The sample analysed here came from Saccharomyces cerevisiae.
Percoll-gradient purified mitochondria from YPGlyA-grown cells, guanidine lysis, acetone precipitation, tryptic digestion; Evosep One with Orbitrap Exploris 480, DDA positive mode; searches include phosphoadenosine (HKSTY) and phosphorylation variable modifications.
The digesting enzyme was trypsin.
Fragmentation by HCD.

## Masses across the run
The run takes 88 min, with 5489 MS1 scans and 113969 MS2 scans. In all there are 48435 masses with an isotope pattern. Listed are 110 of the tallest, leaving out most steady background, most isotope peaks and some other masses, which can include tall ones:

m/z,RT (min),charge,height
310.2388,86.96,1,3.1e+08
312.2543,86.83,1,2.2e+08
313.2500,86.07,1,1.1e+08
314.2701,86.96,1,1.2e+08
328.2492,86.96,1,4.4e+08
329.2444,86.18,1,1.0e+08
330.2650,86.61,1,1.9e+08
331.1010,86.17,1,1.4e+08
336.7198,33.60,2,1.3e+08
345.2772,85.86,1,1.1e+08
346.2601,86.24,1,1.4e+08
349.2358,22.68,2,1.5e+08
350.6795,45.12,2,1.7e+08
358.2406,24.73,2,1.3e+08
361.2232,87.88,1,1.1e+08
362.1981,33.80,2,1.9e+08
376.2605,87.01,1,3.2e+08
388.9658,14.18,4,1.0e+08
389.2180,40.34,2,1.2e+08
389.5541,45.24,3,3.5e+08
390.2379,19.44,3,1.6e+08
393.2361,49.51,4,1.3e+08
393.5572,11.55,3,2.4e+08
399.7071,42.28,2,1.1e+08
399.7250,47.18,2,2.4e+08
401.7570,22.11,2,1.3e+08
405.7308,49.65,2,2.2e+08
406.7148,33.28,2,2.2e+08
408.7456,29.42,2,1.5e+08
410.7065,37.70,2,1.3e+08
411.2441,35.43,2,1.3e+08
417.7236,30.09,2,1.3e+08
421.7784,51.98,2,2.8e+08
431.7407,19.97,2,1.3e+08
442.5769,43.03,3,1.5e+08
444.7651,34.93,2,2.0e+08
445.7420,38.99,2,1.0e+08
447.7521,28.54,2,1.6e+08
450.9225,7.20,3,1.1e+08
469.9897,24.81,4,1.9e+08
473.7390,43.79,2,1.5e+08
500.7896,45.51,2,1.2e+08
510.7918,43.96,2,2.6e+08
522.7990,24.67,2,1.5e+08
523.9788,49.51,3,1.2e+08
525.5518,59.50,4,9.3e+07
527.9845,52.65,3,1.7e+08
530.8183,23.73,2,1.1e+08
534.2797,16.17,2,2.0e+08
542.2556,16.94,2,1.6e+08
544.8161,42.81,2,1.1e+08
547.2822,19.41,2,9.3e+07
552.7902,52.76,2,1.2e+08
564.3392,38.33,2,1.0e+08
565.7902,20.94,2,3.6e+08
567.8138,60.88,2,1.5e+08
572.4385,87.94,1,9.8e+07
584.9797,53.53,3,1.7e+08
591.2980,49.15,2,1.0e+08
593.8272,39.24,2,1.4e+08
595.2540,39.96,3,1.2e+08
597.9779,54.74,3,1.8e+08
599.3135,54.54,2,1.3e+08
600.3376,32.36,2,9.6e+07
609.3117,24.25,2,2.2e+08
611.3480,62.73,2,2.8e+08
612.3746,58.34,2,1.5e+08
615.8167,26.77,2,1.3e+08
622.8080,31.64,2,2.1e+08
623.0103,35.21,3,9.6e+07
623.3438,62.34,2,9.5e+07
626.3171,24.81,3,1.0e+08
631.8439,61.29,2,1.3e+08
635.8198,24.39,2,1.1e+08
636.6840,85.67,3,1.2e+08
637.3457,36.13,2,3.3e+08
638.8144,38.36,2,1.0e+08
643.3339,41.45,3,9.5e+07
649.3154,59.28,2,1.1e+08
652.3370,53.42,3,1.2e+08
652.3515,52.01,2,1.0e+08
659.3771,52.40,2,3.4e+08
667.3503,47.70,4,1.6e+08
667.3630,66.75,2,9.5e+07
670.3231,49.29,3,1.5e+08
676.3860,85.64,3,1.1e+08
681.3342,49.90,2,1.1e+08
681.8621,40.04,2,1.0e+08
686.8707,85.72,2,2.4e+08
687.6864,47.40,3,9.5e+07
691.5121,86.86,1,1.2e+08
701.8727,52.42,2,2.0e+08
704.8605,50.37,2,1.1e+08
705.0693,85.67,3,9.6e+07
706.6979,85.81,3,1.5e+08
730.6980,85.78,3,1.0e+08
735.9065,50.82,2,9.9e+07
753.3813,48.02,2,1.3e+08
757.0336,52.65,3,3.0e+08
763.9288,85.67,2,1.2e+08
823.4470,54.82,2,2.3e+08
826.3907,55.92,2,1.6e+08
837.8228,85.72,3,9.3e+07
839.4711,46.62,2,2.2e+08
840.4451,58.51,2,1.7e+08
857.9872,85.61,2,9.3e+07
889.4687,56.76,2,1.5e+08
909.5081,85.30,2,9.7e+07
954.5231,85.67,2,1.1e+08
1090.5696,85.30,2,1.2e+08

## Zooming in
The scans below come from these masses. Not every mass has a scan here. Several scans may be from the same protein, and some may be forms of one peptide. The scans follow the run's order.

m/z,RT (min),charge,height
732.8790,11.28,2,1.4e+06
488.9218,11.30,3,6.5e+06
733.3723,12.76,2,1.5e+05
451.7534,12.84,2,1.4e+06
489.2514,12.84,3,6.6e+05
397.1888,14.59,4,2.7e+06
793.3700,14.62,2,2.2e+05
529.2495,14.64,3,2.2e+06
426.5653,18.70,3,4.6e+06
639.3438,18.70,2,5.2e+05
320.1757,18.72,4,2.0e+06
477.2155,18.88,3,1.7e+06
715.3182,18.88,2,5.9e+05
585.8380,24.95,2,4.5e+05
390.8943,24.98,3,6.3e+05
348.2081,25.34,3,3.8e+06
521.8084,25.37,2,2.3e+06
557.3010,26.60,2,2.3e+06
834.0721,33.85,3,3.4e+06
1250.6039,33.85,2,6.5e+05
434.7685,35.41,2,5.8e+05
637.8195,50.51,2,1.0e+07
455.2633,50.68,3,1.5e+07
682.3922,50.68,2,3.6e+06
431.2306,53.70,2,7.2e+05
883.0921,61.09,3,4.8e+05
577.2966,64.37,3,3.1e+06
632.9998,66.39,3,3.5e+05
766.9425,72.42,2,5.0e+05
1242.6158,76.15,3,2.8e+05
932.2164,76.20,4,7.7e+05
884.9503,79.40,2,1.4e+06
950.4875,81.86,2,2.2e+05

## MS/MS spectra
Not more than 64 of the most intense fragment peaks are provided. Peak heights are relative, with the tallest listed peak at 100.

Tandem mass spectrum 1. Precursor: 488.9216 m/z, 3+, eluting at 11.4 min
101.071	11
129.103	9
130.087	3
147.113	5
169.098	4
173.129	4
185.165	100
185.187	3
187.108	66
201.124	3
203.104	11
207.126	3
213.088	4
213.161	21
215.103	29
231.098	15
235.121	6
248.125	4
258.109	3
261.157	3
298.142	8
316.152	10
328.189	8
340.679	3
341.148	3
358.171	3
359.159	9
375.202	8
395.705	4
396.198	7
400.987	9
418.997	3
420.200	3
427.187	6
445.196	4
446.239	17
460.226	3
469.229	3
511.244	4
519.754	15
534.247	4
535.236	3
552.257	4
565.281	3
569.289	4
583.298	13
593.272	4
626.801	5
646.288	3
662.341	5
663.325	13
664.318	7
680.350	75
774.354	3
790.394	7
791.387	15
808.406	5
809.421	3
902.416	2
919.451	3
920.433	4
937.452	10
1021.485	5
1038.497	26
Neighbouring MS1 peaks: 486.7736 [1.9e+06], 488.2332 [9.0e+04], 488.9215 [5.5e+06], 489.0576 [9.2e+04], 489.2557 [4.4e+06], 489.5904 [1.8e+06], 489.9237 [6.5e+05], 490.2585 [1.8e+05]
Best hit: LVDVTEQPHANNK
Match confidence: very high
Next best: none
Ions assigned:
* 147.113 = y1
* 261.157 = y2
* 375.202 = y3
* 446.239 = y4
* 583.298 = y5
* 680.350 = y6
* 340.679 = y6²⁺
* 808.406 = y7
* 937.452 = y8
* 469.229 = y8²⁺
* 1038.497 = y9
* 519.754 = y9²⁺
* 569.289 = y10²⁺
* 626.801 = y11²⁺
* 213.161 = b2
* 328.189 = b3
* 129.103 = y1-H2O
* 130.087 = y1-NH3
* 358.171 = y3-NH3
* 663.325 = y6-NH3
* 791.387 = y7-NH3
* 396.198 = y7-NH3²⁺
* 920.433 = y8-NH3
* 460.226 = y8-H2O²⁺
* 511.244 = y9-NH3²⁺
* 185.165 = a2
* 173.129 = int(VT-CO)
* 187.108 = int(VD-CO)
* 201.124 = int(VT)
* 203.104 = int(TE-CO)
* 207.126 = int(PH-CO)
* 213.088 = int(TE-H2O)
* 215.103 = int(VD)
* 231.098 = int(TE)
* 235.121 = int(PH)
* 258.109 = int(EQ)
* 298.142 = int(DVT-H2O)
* 316.152 = int(DVT)
* 341.148 = int(TEQ-H2O)
* 359.159 = int(TEQ)
* 420.200 = int(PHAN)
* 445.196 = int(DVTE)
* 534.247 = int(PHANN)
* 101.071 = immonium Q

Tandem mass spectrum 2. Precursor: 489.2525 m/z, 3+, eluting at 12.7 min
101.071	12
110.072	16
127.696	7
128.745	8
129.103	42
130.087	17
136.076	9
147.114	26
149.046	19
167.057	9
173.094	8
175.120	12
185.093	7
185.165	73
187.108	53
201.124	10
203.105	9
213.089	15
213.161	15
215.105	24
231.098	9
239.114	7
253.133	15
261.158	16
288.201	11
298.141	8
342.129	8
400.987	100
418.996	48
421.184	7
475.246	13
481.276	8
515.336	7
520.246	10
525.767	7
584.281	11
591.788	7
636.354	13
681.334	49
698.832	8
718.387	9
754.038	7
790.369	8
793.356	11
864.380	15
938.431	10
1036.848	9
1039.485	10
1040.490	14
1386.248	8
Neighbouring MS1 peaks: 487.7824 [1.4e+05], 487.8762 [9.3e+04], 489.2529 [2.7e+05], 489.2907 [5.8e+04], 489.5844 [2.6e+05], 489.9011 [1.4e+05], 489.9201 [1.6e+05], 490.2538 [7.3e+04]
Against scan 1, this peptide measures about 0.99 Da heavier. Recurring here: that scan's b2, y1 and y2. Shifted by that mass, divided by the ion's charge: scan 1's y5 to 584.281, y6 to 681.334, y8 to 938.431, y9 to 1039.485, y9²⁺ to 520.246.
Best hit: LVDVTEQPHAN(+0.98)NK
Match confidence: high
Next best: none
Ions assigned:
* 147.114 = y1
* 261.158 = y2
* 584.281 = y5
* 681.334 = y6
* 938.431 = y8
* 1039.485 = y9
* 520.246 = y9²⁺
* 213.161 = b2
* 129.103 = y1-H2O
* 130.087 = y1-NH3
* 185.165 = a2
* 421.184 = int(PHAN(+0.98))
* 101.071 = immonium Q
* 110.072 = immonium H

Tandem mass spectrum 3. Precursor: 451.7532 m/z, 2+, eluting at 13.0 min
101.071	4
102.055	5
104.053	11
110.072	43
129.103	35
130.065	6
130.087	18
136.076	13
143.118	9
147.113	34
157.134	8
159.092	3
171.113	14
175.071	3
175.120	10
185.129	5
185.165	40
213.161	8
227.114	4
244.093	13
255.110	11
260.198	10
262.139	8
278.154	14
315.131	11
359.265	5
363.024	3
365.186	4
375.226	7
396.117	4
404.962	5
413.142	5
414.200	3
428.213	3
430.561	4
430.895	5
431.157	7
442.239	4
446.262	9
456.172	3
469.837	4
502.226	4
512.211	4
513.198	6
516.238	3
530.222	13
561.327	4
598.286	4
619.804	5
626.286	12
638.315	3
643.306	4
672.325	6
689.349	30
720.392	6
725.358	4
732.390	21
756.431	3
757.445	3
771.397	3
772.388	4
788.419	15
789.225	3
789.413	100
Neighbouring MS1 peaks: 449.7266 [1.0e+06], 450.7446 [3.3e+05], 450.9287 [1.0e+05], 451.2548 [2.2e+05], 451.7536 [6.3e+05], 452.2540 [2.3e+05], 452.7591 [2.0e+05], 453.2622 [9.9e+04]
Best hit: IGGNSDVIK
Match confidence: very high
Next best: none
Ions assigned:
* 147.113 = y1
* 260.198 = y2
* 359.265 = y3
* 561.327 = y5
* 732.390 = y7
* 789.413 = y8
* 171.113 = b2
* 643.306 = b7
* 129.103 = y1-H2O
* 130.087 = y1-NH3
* 771.397 = y8-H2O
* 772.388 = y8-NH3
* 626.286 = b7-NH3
* 143.118 = a2

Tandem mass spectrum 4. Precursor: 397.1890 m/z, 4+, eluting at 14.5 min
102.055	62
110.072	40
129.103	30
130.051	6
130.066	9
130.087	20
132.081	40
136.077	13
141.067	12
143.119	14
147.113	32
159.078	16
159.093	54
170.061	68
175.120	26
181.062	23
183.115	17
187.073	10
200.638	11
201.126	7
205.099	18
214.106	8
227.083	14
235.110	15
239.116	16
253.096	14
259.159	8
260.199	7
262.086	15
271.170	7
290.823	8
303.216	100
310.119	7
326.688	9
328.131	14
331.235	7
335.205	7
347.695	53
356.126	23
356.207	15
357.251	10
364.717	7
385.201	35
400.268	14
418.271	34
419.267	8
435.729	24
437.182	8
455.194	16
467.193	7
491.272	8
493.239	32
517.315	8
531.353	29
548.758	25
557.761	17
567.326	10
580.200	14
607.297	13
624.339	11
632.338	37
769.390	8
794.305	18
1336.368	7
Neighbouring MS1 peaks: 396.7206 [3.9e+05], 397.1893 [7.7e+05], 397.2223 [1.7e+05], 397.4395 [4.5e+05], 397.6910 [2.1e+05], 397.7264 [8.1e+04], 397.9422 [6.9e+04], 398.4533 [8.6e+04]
Best hit: WGEVEDTHDVDKR
Match confidence: very high
Next best: none
Ions assigned:
* 175.120 = y1
* 303.216 = y2
* 517.315 = y4
* 259.159 = y4²⁺
* 632.338 = y5
* 769.390 = y6
* 385.201 = y6²⁺
* 435.729 = y7²⁺
* 290.823 = y7³⁺
* 493.239 = y8²⁺
* 557.761 = y9²⁺
* 607.297 = y10²⁺
* 548.758 = y9-H2O²⁺
* 467.193 = int(HDVD)
* 102.055 = immonium E
* 110.072 = immonium H
* 159.093 = immonium W

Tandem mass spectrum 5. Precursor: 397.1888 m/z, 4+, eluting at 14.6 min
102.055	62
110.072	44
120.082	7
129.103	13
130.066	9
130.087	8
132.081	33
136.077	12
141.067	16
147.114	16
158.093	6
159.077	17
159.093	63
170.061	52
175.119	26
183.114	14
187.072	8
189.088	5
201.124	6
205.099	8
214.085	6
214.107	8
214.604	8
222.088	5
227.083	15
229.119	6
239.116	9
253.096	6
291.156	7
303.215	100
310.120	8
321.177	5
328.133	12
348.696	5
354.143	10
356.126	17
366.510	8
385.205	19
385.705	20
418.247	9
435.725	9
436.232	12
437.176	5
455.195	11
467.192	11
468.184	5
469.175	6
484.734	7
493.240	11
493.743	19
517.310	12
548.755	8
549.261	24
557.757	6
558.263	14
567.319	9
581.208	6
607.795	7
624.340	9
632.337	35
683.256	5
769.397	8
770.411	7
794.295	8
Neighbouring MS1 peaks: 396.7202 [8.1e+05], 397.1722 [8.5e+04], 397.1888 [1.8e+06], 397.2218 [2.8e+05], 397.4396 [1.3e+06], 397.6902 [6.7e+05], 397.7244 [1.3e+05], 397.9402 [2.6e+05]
The same precursor as scan 4 and at about the same time. Recurring here: that scan's y2, y4, y5, y6, y6²⁺, y7²⁺, y8²⁺ and y9²⁺.
Best hit: WGEVEDTHDVDKR
Match confidence: very high
Next best: none
Ions assigned:
* 175.119 = y1
* 303.215 = y2
* 418.247 = y3
* 517.310 = y4
* 632.337 = y5
* 769.397 = y6
* 385.205 = y6²⁺
* 435.725 = y7²⁺
* 493.240 = y8²⁺
* 557.757 = y9²⁺
* 158.093 = y1-NH3
* 548.755 = y9-H2O²⁺
* 354.143 = int(DTH)
* 467.192 = int(HDVD)
* 102.055 = immonium E
* 110.072 = immonium H
* 159.093 = immonium W

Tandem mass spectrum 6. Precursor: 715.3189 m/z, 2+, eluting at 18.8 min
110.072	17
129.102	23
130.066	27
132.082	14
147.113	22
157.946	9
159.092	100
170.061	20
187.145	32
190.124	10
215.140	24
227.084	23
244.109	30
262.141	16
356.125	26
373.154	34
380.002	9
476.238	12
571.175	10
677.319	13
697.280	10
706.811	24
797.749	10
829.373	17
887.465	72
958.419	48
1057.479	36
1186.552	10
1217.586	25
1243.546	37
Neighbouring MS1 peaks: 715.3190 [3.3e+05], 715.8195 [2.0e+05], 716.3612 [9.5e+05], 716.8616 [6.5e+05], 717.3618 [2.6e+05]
Against scan 5, the neutral mass is about 156.10 Da lighter. Shifted by that mass: scan 5's y2 to 147.113 (y1 here), y3 to 262.141 (y2 here), y5 to 476.238 (y4 here).
Best hit: WGEVEDTHDVDK
Match confidence: very high
Next best: none
Ions assigned:
* 147.113 = y1
* 262.141 = y2
* 476.238 = y4
* 829.373 = y7
* 958.419 = y8
* 1057.479 = y9
* 1243.546 = y11
* 244.109 = b2
* 373.154 = b3
* 129.102 = y1-H2O
* 706.811 = precursor-NH3²⁺
* 110.072 = immonium H
* 159.092 = immonium W

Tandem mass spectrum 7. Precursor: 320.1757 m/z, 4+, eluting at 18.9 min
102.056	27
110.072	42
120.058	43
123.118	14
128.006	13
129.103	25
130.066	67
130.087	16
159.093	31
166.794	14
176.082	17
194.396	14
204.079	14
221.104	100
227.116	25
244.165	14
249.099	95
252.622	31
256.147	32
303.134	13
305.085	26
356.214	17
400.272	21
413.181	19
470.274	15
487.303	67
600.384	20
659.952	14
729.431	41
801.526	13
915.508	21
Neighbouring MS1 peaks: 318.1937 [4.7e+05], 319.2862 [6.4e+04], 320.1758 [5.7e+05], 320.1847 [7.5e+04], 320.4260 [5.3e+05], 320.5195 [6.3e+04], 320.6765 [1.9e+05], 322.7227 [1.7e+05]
Best hit: QHPWELSRPK
Match confidence: very high
Next best: none
Ions assigned:
* 244.165 = y2
* 400.272 = y3
* 487.303 = y4
* 600.384 = y5
* 729.431 = y6
* 915.508 = y7
* 129.103 = y1-H2O
* 130.087 = y1-NH3
* 470.274 = y4-NH3
* 356.214 = y6-H2O²⁺
* 249.099 = b2-NH3
* 413.181 = int(PWE)
* 102.056 = immonium E
* 110.072 = immonium H
* 159.093 = immonium W

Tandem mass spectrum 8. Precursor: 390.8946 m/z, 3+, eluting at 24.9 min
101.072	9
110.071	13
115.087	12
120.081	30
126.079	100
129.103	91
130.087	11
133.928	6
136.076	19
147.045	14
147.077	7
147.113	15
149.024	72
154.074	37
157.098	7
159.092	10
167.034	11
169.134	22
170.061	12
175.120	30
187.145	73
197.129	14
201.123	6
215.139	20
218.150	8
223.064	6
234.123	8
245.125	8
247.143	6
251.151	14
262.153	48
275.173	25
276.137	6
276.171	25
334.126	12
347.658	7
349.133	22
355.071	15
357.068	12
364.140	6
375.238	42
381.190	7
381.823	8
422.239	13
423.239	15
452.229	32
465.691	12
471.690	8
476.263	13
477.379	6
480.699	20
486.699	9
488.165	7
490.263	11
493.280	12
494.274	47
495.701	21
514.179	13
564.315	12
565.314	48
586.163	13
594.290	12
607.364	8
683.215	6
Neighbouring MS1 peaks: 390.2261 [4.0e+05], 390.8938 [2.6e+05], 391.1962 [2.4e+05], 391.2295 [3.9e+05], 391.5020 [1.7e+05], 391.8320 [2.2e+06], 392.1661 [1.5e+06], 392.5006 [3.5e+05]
Best hit: IHTAAIAAFKQ
Match confidence: very high
Next best: none
Ions assigned:
* 147.077 = y1
* 275.173 = y2
* 422.239 = y3
* 493.280 = y4
* 247.143 = y4²⁺
* 564.315 = y5
* 251.151 = b2
* 126.079 = b2²⁺
* 423.239 = b4
* 494.274 = b5
* 607.364 = b6
* 476.263 = b5-H2O
* 381.190 = int(HTAA)
* 101.072 = immonium Q
* 110.071 = immonium H
* 120.081 = immonium F

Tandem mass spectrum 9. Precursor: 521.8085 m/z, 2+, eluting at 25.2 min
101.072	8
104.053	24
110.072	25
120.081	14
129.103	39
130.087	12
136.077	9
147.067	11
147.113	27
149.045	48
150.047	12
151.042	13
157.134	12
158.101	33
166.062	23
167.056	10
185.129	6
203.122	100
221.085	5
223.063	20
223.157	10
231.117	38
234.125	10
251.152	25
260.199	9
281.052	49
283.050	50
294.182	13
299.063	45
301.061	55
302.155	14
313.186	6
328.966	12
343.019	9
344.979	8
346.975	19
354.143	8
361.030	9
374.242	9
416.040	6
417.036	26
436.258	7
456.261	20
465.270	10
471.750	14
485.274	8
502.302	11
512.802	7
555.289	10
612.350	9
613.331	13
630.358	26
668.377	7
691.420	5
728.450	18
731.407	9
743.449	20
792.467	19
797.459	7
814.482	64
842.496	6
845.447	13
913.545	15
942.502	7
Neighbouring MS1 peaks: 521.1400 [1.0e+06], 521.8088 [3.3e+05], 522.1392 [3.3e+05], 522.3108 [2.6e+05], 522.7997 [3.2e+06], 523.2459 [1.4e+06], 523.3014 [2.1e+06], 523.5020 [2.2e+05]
Against scan 8, the neutral mass is about 128.06 Da lighter. The peaks in common include scan 8's b2. Shifted by that mass: scan 8's y2 to 147.113 (y1 here), y3 to 294.182 (y2 here), y5 to 436.258 (y4 here).
Best hit: IHTAAIAAFK
Match confidence: very high
Next best: none
Ions assigned:
* 147.113 = y1
* 294.182 = y2
* 436.258 = y4
* 691.420 = y7
* 792.467 = y8
* 465.270 = y9²⁺
* 251.152 = b2
* 129.103 = y1-H2O
* 130.087 = y1-NH3
* 456.261 = y9-H2O²⁺
* 223.157 = a2
* 512.802 = precursor-H2O²⁺
* 110.072 = immonium H
* 120.081 = immonium F

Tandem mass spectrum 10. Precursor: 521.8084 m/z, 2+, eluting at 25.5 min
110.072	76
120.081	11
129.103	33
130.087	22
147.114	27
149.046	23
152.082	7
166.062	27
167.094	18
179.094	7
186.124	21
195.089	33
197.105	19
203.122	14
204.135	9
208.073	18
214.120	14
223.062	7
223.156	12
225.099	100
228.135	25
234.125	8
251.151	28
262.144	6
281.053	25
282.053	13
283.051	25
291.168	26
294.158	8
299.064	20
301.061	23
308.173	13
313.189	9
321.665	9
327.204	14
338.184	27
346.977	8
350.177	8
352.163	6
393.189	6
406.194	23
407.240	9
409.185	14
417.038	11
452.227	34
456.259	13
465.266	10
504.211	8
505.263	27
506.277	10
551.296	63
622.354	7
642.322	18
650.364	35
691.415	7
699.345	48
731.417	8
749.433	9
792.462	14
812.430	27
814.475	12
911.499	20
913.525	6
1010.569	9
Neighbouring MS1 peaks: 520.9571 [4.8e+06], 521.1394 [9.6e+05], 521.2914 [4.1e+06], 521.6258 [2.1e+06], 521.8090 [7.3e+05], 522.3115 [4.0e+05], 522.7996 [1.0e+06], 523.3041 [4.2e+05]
Same precursor as scan 9 and at about the same time. The peaks in common include scan 9's b2, y1, y7, y8 and y9²⁺.
Best hit: IHTAAIAAFK
Match confidence: very high
Next best: none
Ions assigned:
* 147.114 = y1
* 691.415 = y7
* 792.462 = y8
* 465.266 = y9²⁺
* 251.151 = b2
* 749.433 = b8
* 129.103 = y1-H2O
* 130.087 = y1-NH3
* 456.259 = y9-H2O²⁺
* 731.417 = b8-H2O
* 223.156 = a2
* 327.204 = int(AAIA)
* 110.072 = immonium H
* 120.081 = immonium F

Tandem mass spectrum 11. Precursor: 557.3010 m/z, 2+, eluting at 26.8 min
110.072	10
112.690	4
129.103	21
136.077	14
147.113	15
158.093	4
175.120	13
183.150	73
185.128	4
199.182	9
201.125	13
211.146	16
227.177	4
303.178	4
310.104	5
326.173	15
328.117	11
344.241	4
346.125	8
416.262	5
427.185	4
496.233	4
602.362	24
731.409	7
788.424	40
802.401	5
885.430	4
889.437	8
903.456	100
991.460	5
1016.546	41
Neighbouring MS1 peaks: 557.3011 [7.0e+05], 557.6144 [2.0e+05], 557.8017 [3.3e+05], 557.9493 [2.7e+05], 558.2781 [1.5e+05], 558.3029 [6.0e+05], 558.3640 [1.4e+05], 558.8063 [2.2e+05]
Best hit: PLDGESVIQR
Match confidence: very high
Next best: none
Ions assigned:
* 175.120 = y1
* 303.178 = y2
* 416.262 = y3
* 602.362 = y5
* 731.409 = y6
* 788.424 = y7
* 903.456 = y8
* 1016.546 = y9
* 211.146 = b2
* 326.173 = b3
* 158.093 = y1-NH3
* 885.430 = y8-H2O
* 183.150 = a2

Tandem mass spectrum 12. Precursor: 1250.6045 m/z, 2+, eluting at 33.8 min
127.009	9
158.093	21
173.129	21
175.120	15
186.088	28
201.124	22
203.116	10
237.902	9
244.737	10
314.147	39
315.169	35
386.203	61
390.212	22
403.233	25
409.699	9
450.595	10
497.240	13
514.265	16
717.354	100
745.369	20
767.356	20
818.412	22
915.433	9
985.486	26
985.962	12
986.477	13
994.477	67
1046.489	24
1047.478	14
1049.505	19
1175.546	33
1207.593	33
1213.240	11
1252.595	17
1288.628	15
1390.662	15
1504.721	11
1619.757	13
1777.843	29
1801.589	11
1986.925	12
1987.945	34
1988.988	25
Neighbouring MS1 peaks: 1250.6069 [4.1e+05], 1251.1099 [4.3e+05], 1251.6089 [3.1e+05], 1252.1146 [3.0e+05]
Best hit: SLNAQPLGTDNTIENNTPTETNR
Match confidence: very high
Next best: none
Ions assigned:
* 175.120 = y1
* 390.212 = y3
* 717.354 = y6
* 818.412 = y7
* 1046.489 = y9
* 1175.546 = y10
* 1288.628 = y11
* 1986.925 = y18
* 201.124 = b2
* 315.169 = b3
* 386.203 = b4
* 514.265 = b5
* 158.093 = y1-NH3
* 915.433 = y8-NH3
* 1049.505 = y19-NH3²⁺
* 497.240 = b5-NH3
* 173.129 = a2
* 186.088 = int(NA)
* 314.147 = int(NAQ)

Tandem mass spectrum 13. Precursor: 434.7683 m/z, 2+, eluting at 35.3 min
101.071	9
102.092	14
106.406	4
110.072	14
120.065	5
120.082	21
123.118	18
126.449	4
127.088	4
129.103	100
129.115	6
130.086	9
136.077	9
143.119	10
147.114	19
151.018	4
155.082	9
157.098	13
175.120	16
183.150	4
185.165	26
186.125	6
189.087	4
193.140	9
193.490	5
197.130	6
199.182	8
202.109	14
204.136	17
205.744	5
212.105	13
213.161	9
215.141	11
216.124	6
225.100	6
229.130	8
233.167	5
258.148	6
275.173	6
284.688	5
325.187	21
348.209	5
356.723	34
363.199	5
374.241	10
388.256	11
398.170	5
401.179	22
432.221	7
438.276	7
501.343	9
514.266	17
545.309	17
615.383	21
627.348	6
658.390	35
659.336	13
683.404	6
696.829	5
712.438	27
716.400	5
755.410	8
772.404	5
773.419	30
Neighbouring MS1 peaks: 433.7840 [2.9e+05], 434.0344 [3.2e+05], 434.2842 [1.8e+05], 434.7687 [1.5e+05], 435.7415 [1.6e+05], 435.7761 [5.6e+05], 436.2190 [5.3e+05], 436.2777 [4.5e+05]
Best hit: GVPNLLQK
Match confidence: very high
Next best: none
Ions assigned:
* 147.114 = y1
* 275.173 = y2
* 388.256 = y3
* 501.343 = y4
* 615.383 = y5
* 712.438 = y6
* 356.723 = y6²⁺
* 157.098 = b2
* 130.086 = y1-NH3
* 258.148 = y2-NH3
* 348.209 = y6-NH3²⁺
* 129.103 = a2
* 325.187 = int(PNL)
* 438.276 = int(PNLL)
* 101.071 = immonium Q

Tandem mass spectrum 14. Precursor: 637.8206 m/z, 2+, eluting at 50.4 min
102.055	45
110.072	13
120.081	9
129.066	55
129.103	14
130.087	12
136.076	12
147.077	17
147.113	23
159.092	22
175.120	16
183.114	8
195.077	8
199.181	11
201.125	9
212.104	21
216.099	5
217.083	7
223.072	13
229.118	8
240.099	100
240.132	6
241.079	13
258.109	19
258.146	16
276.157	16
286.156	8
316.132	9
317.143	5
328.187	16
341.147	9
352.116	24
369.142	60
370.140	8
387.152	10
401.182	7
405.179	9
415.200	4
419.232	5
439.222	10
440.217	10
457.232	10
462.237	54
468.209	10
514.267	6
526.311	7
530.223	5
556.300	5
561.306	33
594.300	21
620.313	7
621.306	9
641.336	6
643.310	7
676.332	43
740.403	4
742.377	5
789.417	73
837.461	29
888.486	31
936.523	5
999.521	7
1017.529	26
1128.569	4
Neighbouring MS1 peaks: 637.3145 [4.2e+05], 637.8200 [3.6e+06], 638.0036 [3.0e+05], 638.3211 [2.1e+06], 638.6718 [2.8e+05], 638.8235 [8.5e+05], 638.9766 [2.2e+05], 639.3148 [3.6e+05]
Best hit: EQEVLDVWEK
Match confidence: very high
Next best: none
Ions assigned:
* 147.113 = y1
* 276.157 = y2
* 462.237 = y3
* 561.306 = y4
* 676.332 = y5
* 789.417 = y6
* 888.486 = y7
* 1017.529 = y8
* 258.109 = b2
* 387.152 = b3
* 129.103 = y1-H2O
* 130.087 = y1-NH3
* 258.146 = y2-H2O
* 999.521 = y8-H2O
* 1128.569 = y9-NH3
* 240.099 = b2-H2O
* 369.142 = b3-H2O
* 468.209 = b4-H2O
* 102.055 = a1
* 201.125 = int(EV-CO)
* 229.118 = int(EV)
* 286.156 = int(VW)
* 316.132 = int(WE)
* 328.187 = int(VLD)
* 401.182 = int(DVW)
* 415.200 = int(VWE)
* 457.232 = int(EVLD)
* 514.267 = int(LDVW)
* 530.223 = int(DVWE)
* 159.092 = immonium W
Likely co-fragmented peptide: LLDTDTSMVVPVDTHIR/3 at m/z 638.00, with y1 175.120, y4 526.311, y5 641.336, y6 740.403, y7 837.461

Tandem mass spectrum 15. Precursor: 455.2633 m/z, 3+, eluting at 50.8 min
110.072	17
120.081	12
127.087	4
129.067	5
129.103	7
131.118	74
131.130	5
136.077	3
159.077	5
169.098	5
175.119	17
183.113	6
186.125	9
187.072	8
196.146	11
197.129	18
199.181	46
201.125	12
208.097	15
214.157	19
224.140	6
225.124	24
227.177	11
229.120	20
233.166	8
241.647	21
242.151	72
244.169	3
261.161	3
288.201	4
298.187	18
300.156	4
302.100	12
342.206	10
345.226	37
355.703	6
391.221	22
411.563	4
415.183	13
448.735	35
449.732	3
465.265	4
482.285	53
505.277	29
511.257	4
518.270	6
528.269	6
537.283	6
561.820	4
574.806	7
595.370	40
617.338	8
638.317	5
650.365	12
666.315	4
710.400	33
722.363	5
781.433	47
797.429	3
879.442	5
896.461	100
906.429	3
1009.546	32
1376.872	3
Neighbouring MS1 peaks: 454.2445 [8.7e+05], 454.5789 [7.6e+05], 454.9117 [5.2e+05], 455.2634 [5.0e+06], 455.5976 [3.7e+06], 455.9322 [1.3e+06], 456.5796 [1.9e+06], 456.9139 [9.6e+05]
Best hit: LQILDADIHGLR
Match confidence: very high
Next best: none
Ions assigned:
* 175.119 = y1
* 288.201 = y2
* 345.226 = y3
* 482.285 = y4
* 241.647 = y4²⁺
* 595.370 = y5
* 298.187 = y5²⁺
* 710.400 = y6
* 355.703 = y6²⁺
* 781.433 = y7
* 391.221 = y7²⁺
* 896.461 = y8
* 448.735 = y8²⁺
* 1009.546 = y9
* 505.277 = y9²⁺
* 561.820 = y10²⁺
* 242.151 = b2
* 879.442 = y8-NH3
* 617.338 = y11-NH3²⁺
* 224.140 = b2-H2O
* 225.124 = b2-NH3
* 214.157 = a2
* 159.077 = int(DA-CO)
* 187.072 = int(DA)
* 199.181 = int(IL-CO)
* 201.125 = int(LD-CO)
* 227.177 = int(IL)
* 229.120 = int(LD)
* 300.156 = int(LDA)
* 302.100 = int(DAD)
* 342.206 = int(ILD)
* 415.183 = int(LDAD)
* 110.072 = immonium H

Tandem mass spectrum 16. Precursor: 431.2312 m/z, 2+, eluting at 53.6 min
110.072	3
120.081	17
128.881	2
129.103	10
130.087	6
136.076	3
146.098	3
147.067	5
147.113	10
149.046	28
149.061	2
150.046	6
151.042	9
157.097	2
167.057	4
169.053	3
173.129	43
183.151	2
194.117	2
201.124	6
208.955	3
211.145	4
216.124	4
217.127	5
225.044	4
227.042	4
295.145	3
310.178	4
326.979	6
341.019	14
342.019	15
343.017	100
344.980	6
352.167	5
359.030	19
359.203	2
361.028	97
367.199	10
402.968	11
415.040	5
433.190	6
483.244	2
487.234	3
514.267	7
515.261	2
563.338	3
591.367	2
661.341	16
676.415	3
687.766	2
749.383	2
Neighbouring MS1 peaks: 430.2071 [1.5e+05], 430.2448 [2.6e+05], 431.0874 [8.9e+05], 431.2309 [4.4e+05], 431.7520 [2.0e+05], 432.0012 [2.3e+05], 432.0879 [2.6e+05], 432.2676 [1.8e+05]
Best hit: SLFFGYK
Match confidence: very high
Next best: none
Ions assigned:
* 147.113 = y1
* 310.178 = y2
* 367.199 = y3
* 514.267 = y4
* 661.341 = y5
* 201.124 = b2
* 129.103 = y1-H2O
* 130.087 = y1-NH3
* 173.129 = a2
* 352.167 = int(FFG)
* 120.081 = immonium F
* 136.076 = immonium Y

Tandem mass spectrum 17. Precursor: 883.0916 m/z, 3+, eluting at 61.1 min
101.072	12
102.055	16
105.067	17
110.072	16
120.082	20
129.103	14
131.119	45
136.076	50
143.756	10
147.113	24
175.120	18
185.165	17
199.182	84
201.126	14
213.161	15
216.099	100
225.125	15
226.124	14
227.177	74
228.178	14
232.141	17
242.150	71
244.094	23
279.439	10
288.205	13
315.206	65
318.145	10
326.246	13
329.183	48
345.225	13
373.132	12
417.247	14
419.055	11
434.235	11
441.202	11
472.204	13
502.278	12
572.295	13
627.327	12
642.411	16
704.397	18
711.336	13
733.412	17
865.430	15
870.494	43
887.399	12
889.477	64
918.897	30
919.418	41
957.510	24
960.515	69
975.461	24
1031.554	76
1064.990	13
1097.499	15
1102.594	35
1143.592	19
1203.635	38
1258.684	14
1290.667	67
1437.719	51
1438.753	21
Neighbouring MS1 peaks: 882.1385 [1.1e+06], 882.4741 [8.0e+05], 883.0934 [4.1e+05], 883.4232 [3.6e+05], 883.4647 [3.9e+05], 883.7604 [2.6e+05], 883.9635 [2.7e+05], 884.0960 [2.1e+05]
Best hit: ILVENEIGDENYDWSHM(+15.99)LQIGR
Match confidence: very high
Next best: none
Ions assigned:
* 175.120 = y1
* 232.141 = y2
* 345.225 = y3
* 733.412 = y6
* 957.510 = y8
* 1143.592 = y9
* 572.295 = y9²⁺
* 711.336 = y11²⁺
* 918.897 = y15²⁺
* 975.461 = y16²⁺
* 227.177 = b2
* 326.246 = b3
* 199.182 = a2
* 472.204 = int(VENE)
* 101.072 = immonium Q
* 102.055 = immonium E
* 110.072 = immonium H
* 136.076 = immonium Y

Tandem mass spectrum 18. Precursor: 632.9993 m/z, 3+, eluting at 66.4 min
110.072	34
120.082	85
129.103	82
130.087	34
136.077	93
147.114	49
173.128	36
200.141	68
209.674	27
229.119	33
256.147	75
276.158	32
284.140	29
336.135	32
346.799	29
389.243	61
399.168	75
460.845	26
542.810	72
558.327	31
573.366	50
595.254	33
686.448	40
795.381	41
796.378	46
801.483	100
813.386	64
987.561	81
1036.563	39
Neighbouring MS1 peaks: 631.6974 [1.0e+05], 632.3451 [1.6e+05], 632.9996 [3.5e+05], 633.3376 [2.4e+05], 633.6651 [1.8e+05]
Best hit: KYM(+15.99)SSLSPWDLAILEK
Match confidence: very high
Next best: none
Ions assigned:
* 147.114 = y1
* 276.158 = y2
* 389.243 = y3
* 573.366 = y5
* 686.448 = y6
* 801.483 = y7
* 987.561 = y8
* 542.810 = y9²⁺
* 813.386 = b7
* 129.103 = y1-H2O
* 130.087 = y1-NH3
* 595.254 = b5-H2O
* 795.381 = b7-H2O
* 229.119 = int(DL)
* 256.147 = int(PW-CO)
* 284.140 = int(PW)
* 399.168 = int(PWD)
* 136.077 = immonium Y

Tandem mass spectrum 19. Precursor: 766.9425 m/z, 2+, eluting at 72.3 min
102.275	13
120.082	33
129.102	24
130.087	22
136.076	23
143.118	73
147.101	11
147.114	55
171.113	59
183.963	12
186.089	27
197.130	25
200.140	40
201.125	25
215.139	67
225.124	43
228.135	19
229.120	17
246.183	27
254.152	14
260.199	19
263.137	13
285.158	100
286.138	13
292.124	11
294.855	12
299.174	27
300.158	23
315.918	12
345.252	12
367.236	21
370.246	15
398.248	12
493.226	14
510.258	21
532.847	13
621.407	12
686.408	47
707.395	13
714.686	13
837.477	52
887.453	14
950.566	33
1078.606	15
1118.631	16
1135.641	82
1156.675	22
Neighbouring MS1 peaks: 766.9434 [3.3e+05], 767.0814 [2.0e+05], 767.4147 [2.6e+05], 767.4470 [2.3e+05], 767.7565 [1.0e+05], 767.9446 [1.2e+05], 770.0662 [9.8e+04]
Best hit: VANLGQITDYLVVK
Match confidence: very high
Next best: none
Ions assigned:
* 147.114 = y1
* 246.183 = y2
* 345.252 = y3
* 621.407 = y5
* 837.477 = y7
* 950.566 = y8
* 1135.641 = y10
* 171.113 = b2
* 285.158 = b3
* 129.102 = y1-H2O
* 130.087 = y1-NH3
* 143.118 = a2
* 186.089 = int(AN)
* 197.130 = int(IT-H2O)
* 200.140 = int(NL-CO)
* 215.139 = int(IT)
* 228.135 = int(NL)
* 299.174 = int(ANL)
* 136.076 = immonium Y

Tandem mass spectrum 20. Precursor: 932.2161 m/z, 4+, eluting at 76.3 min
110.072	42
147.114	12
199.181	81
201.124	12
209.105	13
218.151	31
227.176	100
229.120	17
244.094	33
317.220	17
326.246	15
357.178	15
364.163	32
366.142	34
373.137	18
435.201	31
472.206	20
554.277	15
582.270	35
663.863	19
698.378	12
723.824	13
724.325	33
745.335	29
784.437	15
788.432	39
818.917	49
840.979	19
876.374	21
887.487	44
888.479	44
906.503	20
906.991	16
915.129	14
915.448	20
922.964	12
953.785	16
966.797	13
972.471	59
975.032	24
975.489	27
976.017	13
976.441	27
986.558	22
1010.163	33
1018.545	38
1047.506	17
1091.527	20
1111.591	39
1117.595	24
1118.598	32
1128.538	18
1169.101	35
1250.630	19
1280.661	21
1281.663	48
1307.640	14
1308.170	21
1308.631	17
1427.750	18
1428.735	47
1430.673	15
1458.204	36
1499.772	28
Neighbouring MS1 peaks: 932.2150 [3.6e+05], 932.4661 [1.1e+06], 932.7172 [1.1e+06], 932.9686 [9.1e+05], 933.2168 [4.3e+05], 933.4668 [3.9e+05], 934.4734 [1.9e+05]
Relative to scan 17, this peptide measures about 1078.58 Da heavier. The peaks in common include that scan's b2 and b3. Shifted by that mass, divided by the ion's charge: scan 17's y9²⁺ to 1111.591 (y19²⁺ here), y11²⁺ to 1250.630 (y21²⁺ here), y15²⁺ to 1458.204 (y25²⁺ here).
Best hit: ILVENEIGDENYDWSHMLQIGRPLDGESVIQR
Match confidence: very high
Next best: none
Ions assigned:
* 788.432 = y7
* 663.863 = y12²⁺
* 784.437 = y14²⁺
* 840.979 = y15²⁺
* 906.503 = y16²⁺
* 975.032 = y17²⁺
* 1018.545 = y18²⁺
* 1111.591 = y19²⁺
* 1169.101 = y20²⁺
* 1250.630 = y21²⁺
* 915.129 = y23³⁺
* 1458.204 = y25²⁺
* 972.471 = y25³⁺
* 1010.163 = y26³⁺
* 227.176 = b2
* 326.246 = b3
* 698.378 = b6
* 199.181 = a2
* 357.178 = int(NEI)
* 373.137 = int(ENE)
* 472.206 = int(VENE)
* 110.072 = immonium H

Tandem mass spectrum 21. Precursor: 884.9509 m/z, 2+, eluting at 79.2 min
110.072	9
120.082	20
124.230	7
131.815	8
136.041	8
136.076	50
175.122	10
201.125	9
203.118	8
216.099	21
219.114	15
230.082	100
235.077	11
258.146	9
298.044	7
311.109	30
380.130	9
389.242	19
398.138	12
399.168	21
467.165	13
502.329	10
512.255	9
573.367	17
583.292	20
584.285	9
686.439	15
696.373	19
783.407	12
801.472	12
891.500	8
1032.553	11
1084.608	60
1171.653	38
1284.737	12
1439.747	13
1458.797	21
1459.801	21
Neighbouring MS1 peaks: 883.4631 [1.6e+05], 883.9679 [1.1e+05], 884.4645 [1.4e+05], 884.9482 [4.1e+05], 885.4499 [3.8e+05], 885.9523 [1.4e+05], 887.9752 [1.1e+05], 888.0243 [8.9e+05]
Against scan 18, the neutral mass is about 128.09 Da lighter. The peaks in common include that scan's y3, y5, y6 and y7.
Best hit: YM(+15.99)SSLSPWDLAILEK
Match confidence: very high
Next best: none
Ions assigned:
* 389.242 = y3
* 502.329 = y4
* 573.367 = y5
* 686.439 = y6
* 801.472 = y7
* 1084.608 = y9
* 1171.653 = y10
* 1284.737 = y11
* 1458.797 = y13
* 311.109 = b2
* 398.138 = b3
* 258.146 = y2-H2O
* 380.130 = b3-H2O
* 467.165 = b4-H2O
* 201.125 = int(SL)
* 235.077 = int(M(+15.99)S)
* 399.168 = int(PWD)
* 512.255 = int(PWDL)
* 583.292 = int(PWDLA)
* 696.373 = int(PWDLAI)
* 136.076 = immonium Y
* 1459.801 = y13 13C

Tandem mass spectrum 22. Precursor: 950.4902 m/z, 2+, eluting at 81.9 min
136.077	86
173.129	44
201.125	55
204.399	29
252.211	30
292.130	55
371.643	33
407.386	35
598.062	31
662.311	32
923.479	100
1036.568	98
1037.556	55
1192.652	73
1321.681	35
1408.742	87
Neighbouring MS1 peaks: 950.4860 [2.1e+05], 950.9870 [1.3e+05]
Best hit: TVYQSEGVLGFFSGVGPR
Match confidence: high
Next best: none
Ions assigned:
* 923.479 = y9
* 1036.568 = y10
* 1192.652 = y12
* 1321.681 = y13
* 1408.742 = y14
* 201.125 = b2
* 173.129 = a2
* 292.130 = int(YQ)
* 136.077 = immonium Y

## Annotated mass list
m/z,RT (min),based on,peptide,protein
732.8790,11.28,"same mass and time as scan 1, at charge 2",LVDVTEQPHANNK,RSM25
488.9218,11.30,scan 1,LVDVTEQPHANNK,RSM25
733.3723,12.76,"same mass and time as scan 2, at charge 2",LVDVTEQPHAN(+0.98)NK,RSM25
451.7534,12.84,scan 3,IGGNSDVIK,ATP12
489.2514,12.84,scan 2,LVDVTEQPHAN(+0.98)NK,RSM25
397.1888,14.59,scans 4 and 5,WGEVEDTHDVDKR,ATP12
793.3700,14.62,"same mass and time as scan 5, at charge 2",WGEVEDTHDVDKR,ATP12
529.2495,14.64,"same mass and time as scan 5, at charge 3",WGEVEDTHDVDKR,ATP12
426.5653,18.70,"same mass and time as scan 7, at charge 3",QHPWELSRPK,RSM25
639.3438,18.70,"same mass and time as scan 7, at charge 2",QHPWELSRPK,RSM25
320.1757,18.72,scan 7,QHPWELSRPK,RSM25
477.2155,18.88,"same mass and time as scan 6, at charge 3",WGEVEDTHDVDK,ATP12
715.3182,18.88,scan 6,WGEVEDTHDVDK,ATP12
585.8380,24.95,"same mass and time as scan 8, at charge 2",IHTAAIAAFKQ,ATP12
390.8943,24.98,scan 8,IHTAAIAAFKQ,ATP12
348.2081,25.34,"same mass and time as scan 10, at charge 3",IHTAAIAAFK,ATP12
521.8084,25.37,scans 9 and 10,IHTAAIAAFK,ATP12
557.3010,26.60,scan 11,PLDGESVIQR,RSM25
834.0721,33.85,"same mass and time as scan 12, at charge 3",SLNAQPLGTDNTIENNTPTETNR,ATP12
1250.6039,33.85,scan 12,SLNAQPLGTDNTIENNTPTETNR,ATP12
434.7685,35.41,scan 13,GVPNLLQK,YGR053C
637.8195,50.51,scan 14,EQEVLDVWEK,RSM25
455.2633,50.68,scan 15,LQILDADIHGLR,ATP12
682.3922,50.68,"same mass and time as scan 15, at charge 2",LQILDADIHGLR,ATP12
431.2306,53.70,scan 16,SLFFGYK,MME1
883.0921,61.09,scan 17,ILVENEIGDENYDWSHM(+15.99)LQIGR,RSM25
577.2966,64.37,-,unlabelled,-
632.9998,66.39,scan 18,KYM(+15.99)SSLSPWDLAILEK,ATP12
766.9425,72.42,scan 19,VANLGQITDYLVVK,YGR053C
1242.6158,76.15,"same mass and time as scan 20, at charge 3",ILVENEIGDENYDWSHMLQIGRPLDGESVIQR,RSM25
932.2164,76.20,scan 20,ILVENEIGDENYDWSHMLQIGRPLDGESVIQR,RSM25
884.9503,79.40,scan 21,YM(+15.99)SSLSPWDLAILEK,ATP12
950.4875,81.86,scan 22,TVYQSEGVLGFFSGVGPR,MME1

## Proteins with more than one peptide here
- Scans 1, 2, 7, 11, 14, 17 and 20: 6 peptides of Small ribosomal subunit protein mS23 (RSM25, P40496). These scans cover residues 60-72, 111-152 and 213-222 of its 264 residues.
- Scans 3, 4, 5, 6, 8, 9, 10, 12, 15, 18 and 21: 9 peptides of Protein ATP12, mitochondrial (ATP12, P22135). These scans cover residues 24-46, 144-152, 207-218, 232-247, 297-309 and 315-325 of its 325 residues.
- Scans 13 and 19: 2 peptides of Uncharacterized protein YGR053C (YGR053C, P53234). These scans cover residues 28-49 of its 283 residues.
- Scans 16 and 22: 2 peptides of Mitochondrial magnesium exporter 1 (MME1, Q03829). These scans cover residues 211-217 and 322-339 of its 368 residues.